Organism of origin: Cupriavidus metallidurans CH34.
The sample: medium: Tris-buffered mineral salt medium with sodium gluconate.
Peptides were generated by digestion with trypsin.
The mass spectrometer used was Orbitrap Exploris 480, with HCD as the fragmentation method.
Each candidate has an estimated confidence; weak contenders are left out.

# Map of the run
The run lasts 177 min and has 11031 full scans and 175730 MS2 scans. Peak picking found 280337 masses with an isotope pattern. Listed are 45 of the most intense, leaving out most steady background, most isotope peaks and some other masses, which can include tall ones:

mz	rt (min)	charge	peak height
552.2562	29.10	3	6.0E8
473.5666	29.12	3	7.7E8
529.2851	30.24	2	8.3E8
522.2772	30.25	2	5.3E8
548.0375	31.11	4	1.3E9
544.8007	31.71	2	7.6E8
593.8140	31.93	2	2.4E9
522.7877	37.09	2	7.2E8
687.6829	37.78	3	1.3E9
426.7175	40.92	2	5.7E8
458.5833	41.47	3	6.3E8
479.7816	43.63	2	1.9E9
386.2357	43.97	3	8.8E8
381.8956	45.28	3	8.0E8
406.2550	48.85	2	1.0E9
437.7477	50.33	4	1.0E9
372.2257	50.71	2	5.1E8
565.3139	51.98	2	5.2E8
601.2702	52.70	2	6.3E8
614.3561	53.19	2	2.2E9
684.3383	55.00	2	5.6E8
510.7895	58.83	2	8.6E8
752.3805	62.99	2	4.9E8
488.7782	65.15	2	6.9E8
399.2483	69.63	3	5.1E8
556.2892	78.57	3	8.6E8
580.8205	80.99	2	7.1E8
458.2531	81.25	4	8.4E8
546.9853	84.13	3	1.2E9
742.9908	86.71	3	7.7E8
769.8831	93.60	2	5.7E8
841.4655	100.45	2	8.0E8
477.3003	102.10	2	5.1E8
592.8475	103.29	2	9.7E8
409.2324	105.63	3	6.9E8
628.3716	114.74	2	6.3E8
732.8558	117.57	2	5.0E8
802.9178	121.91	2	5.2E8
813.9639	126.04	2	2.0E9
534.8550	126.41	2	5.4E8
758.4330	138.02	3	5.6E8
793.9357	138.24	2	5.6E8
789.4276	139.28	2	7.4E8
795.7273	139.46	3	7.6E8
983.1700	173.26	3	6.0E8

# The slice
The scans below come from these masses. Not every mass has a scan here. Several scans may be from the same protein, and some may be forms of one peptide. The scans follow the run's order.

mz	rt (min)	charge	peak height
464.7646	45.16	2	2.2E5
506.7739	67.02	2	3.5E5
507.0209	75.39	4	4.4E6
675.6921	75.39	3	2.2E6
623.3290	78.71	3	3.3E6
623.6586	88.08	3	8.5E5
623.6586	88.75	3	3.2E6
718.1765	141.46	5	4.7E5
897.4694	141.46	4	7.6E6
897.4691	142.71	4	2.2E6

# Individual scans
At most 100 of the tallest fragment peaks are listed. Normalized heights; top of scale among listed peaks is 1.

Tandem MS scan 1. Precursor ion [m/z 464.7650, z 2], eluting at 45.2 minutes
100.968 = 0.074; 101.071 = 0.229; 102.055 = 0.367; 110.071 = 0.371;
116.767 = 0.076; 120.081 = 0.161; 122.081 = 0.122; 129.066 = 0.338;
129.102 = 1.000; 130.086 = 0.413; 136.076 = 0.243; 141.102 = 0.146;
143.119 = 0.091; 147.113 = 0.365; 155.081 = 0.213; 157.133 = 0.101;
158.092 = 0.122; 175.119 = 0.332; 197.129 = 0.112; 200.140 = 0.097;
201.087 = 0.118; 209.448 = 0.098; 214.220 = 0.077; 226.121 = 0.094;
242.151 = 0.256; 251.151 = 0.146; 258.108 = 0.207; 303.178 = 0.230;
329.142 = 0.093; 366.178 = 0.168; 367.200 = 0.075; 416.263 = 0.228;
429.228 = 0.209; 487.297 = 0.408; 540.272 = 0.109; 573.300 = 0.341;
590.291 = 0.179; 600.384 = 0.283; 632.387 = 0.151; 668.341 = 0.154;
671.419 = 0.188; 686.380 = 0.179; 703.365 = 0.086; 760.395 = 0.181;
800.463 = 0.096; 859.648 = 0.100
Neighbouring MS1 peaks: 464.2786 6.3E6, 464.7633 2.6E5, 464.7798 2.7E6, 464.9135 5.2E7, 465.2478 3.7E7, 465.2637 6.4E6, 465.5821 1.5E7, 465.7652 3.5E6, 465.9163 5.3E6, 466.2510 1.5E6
Peptide call: GAEALALAGR
Probability correct: 99%
Protein: RegA, response regulator containing a Fis-type DNA-binding domain (regA, Q1LS55)
Ion assignments: 101.071: a2; 102.055: imm(E); 129.066: b2; 158.092: y1-NH3; 175.119: y1; 242.151: internal LAG; 258.108: b3; 303.178: y3; 329.142: b4; 416.263: y4; 487.297: y5; 600.384: y6; 671.419: y7; 800.463: y8

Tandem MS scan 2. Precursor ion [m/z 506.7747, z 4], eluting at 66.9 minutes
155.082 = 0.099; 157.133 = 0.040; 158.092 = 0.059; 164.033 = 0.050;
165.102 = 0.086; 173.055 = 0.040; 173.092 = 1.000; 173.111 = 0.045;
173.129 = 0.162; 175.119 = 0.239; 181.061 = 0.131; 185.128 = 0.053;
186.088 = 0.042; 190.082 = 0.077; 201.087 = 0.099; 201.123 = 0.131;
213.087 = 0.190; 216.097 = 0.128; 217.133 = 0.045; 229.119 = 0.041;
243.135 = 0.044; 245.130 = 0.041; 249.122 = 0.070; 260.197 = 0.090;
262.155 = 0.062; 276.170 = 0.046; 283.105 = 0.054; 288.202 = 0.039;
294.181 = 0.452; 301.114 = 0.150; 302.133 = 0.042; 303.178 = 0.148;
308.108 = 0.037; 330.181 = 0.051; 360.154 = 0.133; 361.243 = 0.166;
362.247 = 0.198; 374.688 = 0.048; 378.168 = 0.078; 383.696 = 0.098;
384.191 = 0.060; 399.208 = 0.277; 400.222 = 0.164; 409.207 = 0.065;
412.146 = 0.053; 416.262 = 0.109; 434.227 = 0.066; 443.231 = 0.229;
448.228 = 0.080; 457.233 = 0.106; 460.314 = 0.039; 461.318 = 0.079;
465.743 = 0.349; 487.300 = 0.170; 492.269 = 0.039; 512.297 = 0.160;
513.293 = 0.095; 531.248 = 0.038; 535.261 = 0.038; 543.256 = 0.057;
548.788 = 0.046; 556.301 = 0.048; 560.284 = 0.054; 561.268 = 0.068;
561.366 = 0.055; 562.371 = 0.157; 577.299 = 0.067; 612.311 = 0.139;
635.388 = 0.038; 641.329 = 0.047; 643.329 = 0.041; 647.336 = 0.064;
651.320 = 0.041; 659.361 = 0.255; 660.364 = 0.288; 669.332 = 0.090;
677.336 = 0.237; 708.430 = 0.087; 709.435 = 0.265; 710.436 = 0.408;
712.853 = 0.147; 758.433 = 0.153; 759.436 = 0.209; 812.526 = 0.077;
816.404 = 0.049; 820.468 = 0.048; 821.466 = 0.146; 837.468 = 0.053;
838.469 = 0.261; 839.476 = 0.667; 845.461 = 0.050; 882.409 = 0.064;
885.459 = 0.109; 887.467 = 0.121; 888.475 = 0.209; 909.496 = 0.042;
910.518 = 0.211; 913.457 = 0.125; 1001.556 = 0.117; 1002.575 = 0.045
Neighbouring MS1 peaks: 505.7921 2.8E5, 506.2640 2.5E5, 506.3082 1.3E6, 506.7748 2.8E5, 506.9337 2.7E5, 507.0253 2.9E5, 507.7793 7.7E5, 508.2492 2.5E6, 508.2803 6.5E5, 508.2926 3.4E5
Against scan 1, this peptide measures about 1095.55 Da heavier. Shared peaks include that scan's y1, y3, y4 and y5.
Peptide call: RGYAVQVAHNGAEALALAGR
Probability correct: 90%
Protein: RegA, response regulator containing a Fis-type DNA-binding domain (regA, Q1LS55)
Ion assignments: 158.092: y1-NH3; 175.119: y1; 303.178: y3; 416.262: y4; 448.228: b4; 487.300: y5; 548.788: b10^2; 577.299: b11^2; 677.336: b13^2; 712.853: b14^2; 845.461: b8; 888.475: b18-NH3^2; 910.518: y10-H2O
Another precursor seems to contribute: TAEFTVTLK (2+), giving 173.092: b2; 260.197: y2; 302.133: b3; 361.243: y3; 460.314: y4; 708.430: y6; 837.468: y7

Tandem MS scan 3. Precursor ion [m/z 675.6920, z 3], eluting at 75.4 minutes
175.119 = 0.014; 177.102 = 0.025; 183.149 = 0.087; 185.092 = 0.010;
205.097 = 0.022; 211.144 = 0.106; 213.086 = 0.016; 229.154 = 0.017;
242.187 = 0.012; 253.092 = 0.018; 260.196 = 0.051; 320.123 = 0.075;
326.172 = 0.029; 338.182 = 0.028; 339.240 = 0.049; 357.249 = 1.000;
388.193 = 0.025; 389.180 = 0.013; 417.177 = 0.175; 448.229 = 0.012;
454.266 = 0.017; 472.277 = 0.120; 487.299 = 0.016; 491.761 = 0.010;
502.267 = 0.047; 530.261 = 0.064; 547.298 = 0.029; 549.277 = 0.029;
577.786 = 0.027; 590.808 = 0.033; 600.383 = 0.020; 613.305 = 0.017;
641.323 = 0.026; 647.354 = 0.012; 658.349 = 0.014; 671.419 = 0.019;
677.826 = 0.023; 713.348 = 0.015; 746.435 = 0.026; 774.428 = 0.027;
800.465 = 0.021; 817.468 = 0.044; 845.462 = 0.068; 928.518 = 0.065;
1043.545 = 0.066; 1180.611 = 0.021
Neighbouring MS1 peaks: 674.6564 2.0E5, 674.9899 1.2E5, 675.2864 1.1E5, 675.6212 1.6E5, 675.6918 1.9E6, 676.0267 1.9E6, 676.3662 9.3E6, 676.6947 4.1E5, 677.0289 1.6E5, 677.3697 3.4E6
Relative to scan 2, the neutral mass is about 0.98 Da heavier. Recurring here: that scan's b4, b8, y1 and y5. Moved by the same mass, divided by the ion's charge: scan 2's b10^2 to 549.277, b11^2 to 577.786, b13^2 to 677.826, b14^2 to 713.348.
Peptide call: RGYAVQVAHN(deam)GAEALALAGR
Probability correct: 99%
Protein: RegA, response regulator containing a Fis-type DNA-binding domain (regA, Q1LS55)
Ion assignments: 175.119: y1; 338.182: b6^2; 448.229: b4; 487.299: y5; 491.761: b9^2; 547.298: b5; 549.277: b10^2; 577.786: b11^2; 590.808: y12^2; 600.383: y6; 613.305: b12^2; 671.419: y7; 677.826: b13^2; 713.348: b14^2; 746.435: a7; 774.428: b7; 800.465: y8; 817.468: a8; 845.462: b8; 928.518: y10; 1043.545: y11; 1180.611: y12

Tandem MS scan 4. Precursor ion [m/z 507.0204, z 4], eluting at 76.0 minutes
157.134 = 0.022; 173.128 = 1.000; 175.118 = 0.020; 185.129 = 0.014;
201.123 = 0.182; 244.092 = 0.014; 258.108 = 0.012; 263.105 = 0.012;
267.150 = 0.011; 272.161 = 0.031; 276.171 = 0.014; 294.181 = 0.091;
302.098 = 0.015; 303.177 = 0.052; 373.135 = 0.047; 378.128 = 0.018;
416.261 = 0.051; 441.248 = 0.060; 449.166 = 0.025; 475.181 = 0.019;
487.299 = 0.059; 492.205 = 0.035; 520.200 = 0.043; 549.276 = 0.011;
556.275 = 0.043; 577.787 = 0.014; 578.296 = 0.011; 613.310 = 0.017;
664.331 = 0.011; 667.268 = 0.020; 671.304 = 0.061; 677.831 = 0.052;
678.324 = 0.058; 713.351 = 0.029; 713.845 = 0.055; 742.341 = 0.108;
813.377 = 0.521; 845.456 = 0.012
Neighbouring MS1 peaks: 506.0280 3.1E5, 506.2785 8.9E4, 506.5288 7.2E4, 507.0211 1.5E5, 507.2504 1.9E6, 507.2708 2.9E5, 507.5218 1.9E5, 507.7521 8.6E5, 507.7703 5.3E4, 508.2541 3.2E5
The same neutral mass as scan 3, at another charge. Recurring here: that scan's b8, b10^2, b11^2, b12^2, b13^2, b14^2, y1 and y5.
Peptide call: RGYAVQVAHN(deam)GAEALALAGR
Probability correct: 85%
Protein: RegA, response regulator containing a Fis-type DNA-binding domain (regA, Q1LS55)
Ion assignments: 175.118: y1; 303.177: y3; 416.261: y4; 487.299: y5; 549.276: b10^2; 577.787: b11^2; 613.310: b12^2; 677.831: b13^2; 713.351: b14^2; 845.456: b8

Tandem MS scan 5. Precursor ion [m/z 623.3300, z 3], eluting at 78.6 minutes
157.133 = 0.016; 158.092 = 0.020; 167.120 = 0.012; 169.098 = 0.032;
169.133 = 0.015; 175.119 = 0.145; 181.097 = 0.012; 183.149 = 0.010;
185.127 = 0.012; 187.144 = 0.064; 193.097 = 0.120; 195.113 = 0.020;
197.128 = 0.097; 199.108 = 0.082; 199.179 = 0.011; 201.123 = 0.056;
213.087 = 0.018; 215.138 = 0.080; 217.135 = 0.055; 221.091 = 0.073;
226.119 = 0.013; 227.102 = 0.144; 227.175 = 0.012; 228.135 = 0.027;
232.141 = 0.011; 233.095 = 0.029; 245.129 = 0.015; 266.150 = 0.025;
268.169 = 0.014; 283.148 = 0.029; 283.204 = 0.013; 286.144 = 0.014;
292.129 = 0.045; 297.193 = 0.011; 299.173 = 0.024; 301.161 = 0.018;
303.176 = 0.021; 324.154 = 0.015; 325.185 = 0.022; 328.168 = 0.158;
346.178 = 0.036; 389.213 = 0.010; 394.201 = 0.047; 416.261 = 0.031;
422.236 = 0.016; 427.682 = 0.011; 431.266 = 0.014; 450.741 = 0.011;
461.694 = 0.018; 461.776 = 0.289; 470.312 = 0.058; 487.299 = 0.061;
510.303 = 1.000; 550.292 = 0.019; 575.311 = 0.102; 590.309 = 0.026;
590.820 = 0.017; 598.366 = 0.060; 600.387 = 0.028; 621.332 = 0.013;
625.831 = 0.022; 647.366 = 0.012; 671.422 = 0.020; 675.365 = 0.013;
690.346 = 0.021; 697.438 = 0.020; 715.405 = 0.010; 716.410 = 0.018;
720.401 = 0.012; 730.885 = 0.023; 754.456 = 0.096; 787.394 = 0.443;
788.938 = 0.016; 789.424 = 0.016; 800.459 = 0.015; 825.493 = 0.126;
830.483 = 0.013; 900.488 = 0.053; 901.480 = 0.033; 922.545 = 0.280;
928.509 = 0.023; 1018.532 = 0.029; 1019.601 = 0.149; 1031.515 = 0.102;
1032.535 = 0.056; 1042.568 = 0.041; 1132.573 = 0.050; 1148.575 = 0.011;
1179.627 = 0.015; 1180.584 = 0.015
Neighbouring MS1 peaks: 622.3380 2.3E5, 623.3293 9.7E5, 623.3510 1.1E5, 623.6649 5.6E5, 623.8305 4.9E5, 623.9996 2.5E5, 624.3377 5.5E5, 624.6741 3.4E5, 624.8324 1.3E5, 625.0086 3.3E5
Compared with scan 2, this peptide measures about 156.10 Da lighter. Shared peaks include that scan's y1, y3, y4 and y5. Shifted by that mass: that scan's b4 to 292.129 (b3 here).
Peptide call: GYAVQVAHNGAEALALAGR
Probability correct: 90%
Protein: RegA, response regulator containing a Fis-type DNA-binding domain (regA, Q1LS55)
Ion assignments: 158.092: y1-NH3; 175.119: y1; 193.097: a2; 221.091: b2; 232.141: y2; 292.129: b3; 303.176: y3; 416.261: y4; 487.299: y5; 590.309: y12^2; 600.387: y6; 625.831: y13^2; 671.422: y7; 675.365: y14^2; 730.885: y15-NH3^2; 788.938: y16^2; 800.459: y8; 928.509: y10; 1042.568: y11; 1179.627: y12

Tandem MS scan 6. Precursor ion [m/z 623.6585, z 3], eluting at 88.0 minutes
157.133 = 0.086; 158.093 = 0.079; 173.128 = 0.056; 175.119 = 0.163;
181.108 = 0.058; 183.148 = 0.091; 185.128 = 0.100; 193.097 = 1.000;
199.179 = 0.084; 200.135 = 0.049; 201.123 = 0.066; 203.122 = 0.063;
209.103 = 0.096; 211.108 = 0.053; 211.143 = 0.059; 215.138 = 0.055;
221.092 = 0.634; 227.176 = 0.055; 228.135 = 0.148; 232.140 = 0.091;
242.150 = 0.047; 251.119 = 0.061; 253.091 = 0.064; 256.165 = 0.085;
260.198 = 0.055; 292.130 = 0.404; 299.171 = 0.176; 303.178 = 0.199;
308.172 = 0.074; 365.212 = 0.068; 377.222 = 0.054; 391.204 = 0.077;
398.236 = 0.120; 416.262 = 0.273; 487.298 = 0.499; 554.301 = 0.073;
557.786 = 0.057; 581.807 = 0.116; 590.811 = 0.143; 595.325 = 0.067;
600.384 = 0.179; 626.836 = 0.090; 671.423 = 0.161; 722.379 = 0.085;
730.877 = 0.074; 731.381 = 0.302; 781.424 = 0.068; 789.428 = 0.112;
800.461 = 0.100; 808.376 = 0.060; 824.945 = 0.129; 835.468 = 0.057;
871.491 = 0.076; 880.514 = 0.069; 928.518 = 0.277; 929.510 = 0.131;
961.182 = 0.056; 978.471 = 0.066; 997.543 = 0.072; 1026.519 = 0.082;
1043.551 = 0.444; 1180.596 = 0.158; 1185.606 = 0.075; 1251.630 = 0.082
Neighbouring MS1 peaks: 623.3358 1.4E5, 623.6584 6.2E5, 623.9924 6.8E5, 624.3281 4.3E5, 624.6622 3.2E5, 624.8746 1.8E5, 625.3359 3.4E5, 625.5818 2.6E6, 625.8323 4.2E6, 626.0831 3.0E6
Relative to scan 5, the neutral mass is about 0.99 Da heavier. The peaks in common include that scan's y2, y3, y4, y5, y6, y7, y8 and y10. Moved by the same mass, divided by the ion's charge: that scan's y11 to 1043.551, y12 to 1180.596, y12^2 to 590.811, y16^2 to 789.428.
Peptide call: GYAVQVAHN(deam)GAEALALAGR
Probability correct: 95%
Protein: RegA, response regulator containing a Fis-type DNA-binding domain (regA, Q1LS55)
Ion assignments: 157.133: internal AL-CO; 158.093: y1-NH3; 175.119: y1; 181.108: internal AH-CO; 185.128: internal AL; 193.097: a2; 209.103: internal AH; 221.092: b2; 228.135: internal VQ; 232.140: y2; 242.150: internal LAG; 256.165: internal ALA; 292.130: b3; 299.171: internal AVQ; 303.178: y3; 308.172: internal VAH; 391.204: b4; 416.262: y4; 487.298: y5; 581.807: y12-H2O^2; 590.811: y12^2; 600.384: y6; 671.423: y7; 730.877: y15-H2O^2; 731.381: y15-NH3^2; 789.428: y16^2; 800.461: y8; 824.945: y17^2; 871.491: y9; 928.518: y10; 1026.519: y11-NH3; 1043.551: y11; 1180.596: y12; 1251.630: y13

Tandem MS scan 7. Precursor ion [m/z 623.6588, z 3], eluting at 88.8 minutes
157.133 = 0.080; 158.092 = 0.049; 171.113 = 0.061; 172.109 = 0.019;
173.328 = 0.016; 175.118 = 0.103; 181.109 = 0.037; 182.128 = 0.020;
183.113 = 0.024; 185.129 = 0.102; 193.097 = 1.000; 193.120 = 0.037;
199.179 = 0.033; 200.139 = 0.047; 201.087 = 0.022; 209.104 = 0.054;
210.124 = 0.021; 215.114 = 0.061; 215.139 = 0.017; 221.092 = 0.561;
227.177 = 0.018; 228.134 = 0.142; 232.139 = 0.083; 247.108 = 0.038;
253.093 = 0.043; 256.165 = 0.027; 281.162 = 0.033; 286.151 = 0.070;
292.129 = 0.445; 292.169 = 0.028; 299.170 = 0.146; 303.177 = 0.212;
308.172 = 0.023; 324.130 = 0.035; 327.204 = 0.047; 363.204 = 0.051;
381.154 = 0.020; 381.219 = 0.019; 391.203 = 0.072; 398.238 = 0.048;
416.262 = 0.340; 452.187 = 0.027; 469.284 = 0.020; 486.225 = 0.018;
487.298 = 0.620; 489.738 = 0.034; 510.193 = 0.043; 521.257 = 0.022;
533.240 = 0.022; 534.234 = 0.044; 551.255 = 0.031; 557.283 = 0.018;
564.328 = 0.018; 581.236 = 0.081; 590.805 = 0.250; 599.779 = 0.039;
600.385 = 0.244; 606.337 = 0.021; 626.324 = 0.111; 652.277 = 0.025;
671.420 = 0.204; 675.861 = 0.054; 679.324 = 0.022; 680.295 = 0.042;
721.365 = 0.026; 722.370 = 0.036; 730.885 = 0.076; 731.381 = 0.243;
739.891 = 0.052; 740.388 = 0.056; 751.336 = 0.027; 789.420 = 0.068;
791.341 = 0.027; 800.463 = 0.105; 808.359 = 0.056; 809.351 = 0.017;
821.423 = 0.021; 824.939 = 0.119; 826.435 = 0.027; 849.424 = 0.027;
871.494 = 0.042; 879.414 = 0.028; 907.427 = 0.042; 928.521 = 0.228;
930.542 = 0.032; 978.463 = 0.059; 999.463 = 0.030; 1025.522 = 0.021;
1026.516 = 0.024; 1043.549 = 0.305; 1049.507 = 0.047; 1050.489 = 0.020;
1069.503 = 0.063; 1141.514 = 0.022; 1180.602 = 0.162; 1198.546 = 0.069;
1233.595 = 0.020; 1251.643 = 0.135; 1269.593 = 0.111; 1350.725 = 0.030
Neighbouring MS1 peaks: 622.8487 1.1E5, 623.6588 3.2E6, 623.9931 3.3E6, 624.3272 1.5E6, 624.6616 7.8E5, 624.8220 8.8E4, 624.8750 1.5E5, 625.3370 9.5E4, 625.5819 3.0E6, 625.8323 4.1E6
The same precursor as scan 6. The peaks in common include scan 6's y9, y10, y11, y12, y12^2, y13, y16^2 and y17^2.
Peptide call: GYAVQVAHN(deam)GAEALALAGR
Probability correct: 99%
Protein: RegA, response regulator containing a Fis-type DNA-binding domain (regA, Q1LS55)
Ion assignments: 157.133: internal AL-CO; 158.092: y1-NH3; 171.113: internal AV; 175.118: y1; 181.109: internal AH-CO; 185.129: internal AL; 193.097: a2; 200.139: internal VQ-CO; 201.087: internal AE; 209.104: internal AH; 215.114: y2-NH3; 221.092: b2; 228.134: internal VQ; 232.139: y2; 253.093: internal HN(deam); 256.165: internal ALA; 286.151: y3-NH3; 292.129: b3; 299.170: internal AVQ; 303.177: y3; 308.172: internal VAH; 324.130: internal AHN(deam); 327.204: internal VQV; 363.204: a4; 381.154: internal AHN(deam)G; 391.203: b4; 398.238: internal AVQV; 416.262: y4; 487.298: y5; 590.805: y12^2; 599.779: b12^2; 600.385: y6; 626.324: y13^2; 671.420: y7; 675.861: y14^2; 730.885: y15-H2O^2; 731.381: y15-NH3^2; 739.891: y15^2; 740.388: y15^2 iso1; 789.420: y16^2; 800.463: y8; 824.939: y17^2; 871.494: y9; 928.521: y10; 1025.522: y11-H2O; 1026.516: y11-NH3; 1043.549: y11; 1069.503: b11; 1180.602: y12; 1198.546: b12; 1251.643: y13; 1269.593: b13; 1350.725: y14

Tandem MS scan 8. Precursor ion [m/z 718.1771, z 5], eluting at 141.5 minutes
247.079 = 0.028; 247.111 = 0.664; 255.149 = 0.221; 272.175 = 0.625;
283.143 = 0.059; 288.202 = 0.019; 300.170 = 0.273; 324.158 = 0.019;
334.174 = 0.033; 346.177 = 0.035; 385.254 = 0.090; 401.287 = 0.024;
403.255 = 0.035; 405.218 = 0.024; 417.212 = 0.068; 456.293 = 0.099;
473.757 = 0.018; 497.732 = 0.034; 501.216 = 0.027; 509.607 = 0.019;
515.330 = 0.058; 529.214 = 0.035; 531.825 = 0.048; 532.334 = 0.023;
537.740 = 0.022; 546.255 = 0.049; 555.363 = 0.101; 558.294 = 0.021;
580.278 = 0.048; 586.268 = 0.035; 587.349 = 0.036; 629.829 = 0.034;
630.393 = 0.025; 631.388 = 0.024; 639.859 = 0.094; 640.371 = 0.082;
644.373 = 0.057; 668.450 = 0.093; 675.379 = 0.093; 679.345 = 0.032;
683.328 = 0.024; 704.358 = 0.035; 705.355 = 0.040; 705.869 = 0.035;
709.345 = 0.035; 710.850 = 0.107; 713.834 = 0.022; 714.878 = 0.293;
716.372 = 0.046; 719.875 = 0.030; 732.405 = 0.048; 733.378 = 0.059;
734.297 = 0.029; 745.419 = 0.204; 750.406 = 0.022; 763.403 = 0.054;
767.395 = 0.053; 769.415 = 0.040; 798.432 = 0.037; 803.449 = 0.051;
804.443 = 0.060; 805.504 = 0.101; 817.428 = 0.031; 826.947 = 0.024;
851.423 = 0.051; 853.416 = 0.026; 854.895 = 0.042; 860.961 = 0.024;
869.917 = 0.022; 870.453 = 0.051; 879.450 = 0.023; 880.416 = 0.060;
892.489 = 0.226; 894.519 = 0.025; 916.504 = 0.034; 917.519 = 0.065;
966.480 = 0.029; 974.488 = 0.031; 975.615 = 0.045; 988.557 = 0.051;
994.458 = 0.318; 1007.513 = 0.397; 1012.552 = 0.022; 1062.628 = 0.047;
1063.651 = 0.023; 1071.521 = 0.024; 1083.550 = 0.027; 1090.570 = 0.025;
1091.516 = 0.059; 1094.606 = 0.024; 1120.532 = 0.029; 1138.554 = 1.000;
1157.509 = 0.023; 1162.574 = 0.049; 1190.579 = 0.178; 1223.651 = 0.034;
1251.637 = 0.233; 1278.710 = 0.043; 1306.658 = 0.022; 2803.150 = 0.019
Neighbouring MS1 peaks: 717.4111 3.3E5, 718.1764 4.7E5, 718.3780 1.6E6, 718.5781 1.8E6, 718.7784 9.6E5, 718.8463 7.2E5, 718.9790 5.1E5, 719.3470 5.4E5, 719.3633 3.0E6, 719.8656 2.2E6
Peptide call: TPFAYVTLDLHLGPPPESGGTSASESGLHLVAPLR
Probability correct: 99%
Protein: RegA, response regulator containing a Fis-type DNA-binding domain (regA, Q1LS55)
Ion assignments: 288.202: y2; 334.174: internal AYV; 346.177: b3; 385.254: y3; 403.255: y7^2; 417.212: b4; 456.293: y4; 531.825: y10^2; 555.363: y5; 580.278: b5; 587.349: y11-H2O^2; 629.829: b11^2; 639.859: y12^2; 668.450: y6; 675.379: y13^2; 679.345: b6; 705.869: b13-H2O^2; 714.878: b13^2; 763.403: b14^2; 769.415: y15^2; 805.504: y7; 817.428: y17-H2O^2; 860.961: y18-H2O^2; 974.488: y20-NH3^2; 975.615: y9; 1062.628: y10; 1278.710: y12

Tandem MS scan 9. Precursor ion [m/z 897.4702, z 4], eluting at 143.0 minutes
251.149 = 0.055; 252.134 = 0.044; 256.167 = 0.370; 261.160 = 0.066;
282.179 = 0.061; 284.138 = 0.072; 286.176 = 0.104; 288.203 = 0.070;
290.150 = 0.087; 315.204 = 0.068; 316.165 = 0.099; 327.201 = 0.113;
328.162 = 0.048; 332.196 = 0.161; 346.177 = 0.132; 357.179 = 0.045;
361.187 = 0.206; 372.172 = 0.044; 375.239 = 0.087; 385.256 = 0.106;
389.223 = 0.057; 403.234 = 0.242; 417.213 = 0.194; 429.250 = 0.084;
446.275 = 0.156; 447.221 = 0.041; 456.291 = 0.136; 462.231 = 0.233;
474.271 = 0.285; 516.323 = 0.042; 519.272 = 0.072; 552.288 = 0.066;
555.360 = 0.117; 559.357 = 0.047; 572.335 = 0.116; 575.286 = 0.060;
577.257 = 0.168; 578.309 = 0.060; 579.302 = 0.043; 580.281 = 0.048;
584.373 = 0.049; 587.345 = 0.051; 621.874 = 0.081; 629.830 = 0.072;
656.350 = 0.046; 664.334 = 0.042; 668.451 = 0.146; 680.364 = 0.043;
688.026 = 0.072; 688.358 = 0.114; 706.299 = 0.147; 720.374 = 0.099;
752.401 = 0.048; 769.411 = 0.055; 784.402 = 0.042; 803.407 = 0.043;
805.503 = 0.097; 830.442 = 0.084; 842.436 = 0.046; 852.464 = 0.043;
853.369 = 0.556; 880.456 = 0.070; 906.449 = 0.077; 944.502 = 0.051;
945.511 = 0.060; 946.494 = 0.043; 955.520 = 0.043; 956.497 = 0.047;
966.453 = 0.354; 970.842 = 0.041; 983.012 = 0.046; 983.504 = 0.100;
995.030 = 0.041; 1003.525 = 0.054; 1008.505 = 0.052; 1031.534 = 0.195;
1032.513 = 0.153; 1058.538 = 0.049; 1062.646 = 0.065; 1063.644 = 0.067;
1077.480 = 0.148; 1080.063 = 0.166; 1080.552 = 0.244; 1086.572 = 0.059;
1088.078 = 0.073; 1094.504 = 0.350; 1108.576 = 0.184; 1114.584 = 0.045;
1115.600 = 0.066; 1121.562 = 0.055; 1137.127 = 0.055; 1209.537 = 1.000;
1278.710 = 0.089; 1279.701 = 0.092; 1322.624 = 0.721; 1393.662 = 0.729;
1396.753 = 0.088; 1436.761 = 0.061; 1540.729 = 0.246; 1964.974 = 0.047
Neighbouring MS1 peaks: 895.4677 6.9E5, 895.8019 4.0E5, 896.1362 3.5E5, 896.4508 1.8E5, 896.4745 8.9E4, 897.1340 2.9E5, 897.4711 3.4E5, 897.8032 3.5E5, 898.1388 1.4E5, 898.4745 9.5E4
Same neutral mass as scan 8, at another charge, but 2 min later. Shared peaks include scan 8's y3, y4, y5, y6, y7, y10, y12 and y15^2.
Peptide call: TPFAYVTLDLHLGPPPESGGTSASESGLHLVAPLR
Probability correct: 99%
Protein: RegA, response regulator containing a Fis-type DNA-binding domain (regA, Q1LS55)
Ion assignments: 288.203: y2; 328.162: b3-H2O; 346.177: b3; 385.256: y3; 417.213: b4; 456.291: y4; 555.360: y5; 580.281: b5; 587.345: y11-H2O^2; 629.830: b11^2; 668.451: y6; 688.026: y21^3; 688.358: y21^3 iso1; 720.374: y22^3; 769.411: y15^2; 805.503: y7; 983.012: y20^2; 1008.505: b9; 1031.534: y21^2; 1062.646: y10; 1063.644: y10 iso1; 1080.063: y22^2; 1108.576: y23^2; 1278.710: y12; 1436.761: y14; 1964.974: y20

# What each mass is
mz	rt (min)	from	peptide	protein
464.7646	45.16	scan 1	GAEALALAGR	regA
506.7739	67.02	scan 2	RGYAVQVAHNGAEALALAGR	regA
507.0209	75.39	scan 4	RGYAVQVAHN(deam)GAEALALAGR	regA
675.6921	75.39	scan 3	RGYAVQVAHN(deam)GAEALALAGR	regA
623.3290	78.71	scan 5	GYAVQVAHNGAEALALAGR	regA
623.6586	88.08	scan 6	GYAVQVAHN(deam)GAEALALAGR	regA
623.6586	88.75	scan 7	GYAVQVAHN(deam)GAEALALAGR	regA
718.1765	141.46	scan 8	TPFAYVTLDLHLGPPPESGGTSASESGLHLVAPLR	regA
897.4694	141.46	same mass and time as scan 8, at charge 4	TPFAYVTLDLHLGPPPESGGTSASESGLHLVAPLR	regA
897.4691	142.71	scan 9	TPFAYVTLDLHLGPPPESGGTSASESGLHLVAPLR	regA

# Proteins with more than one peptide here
- Scans 1, 2, 3, 4, 5, 6, 7, 8 and 9: 4 peptides of RegA, response regulator containing a Fis-type DNA-binding domain (regA, Q1LS55). These scans cover residues 23-77 of its 187 residues.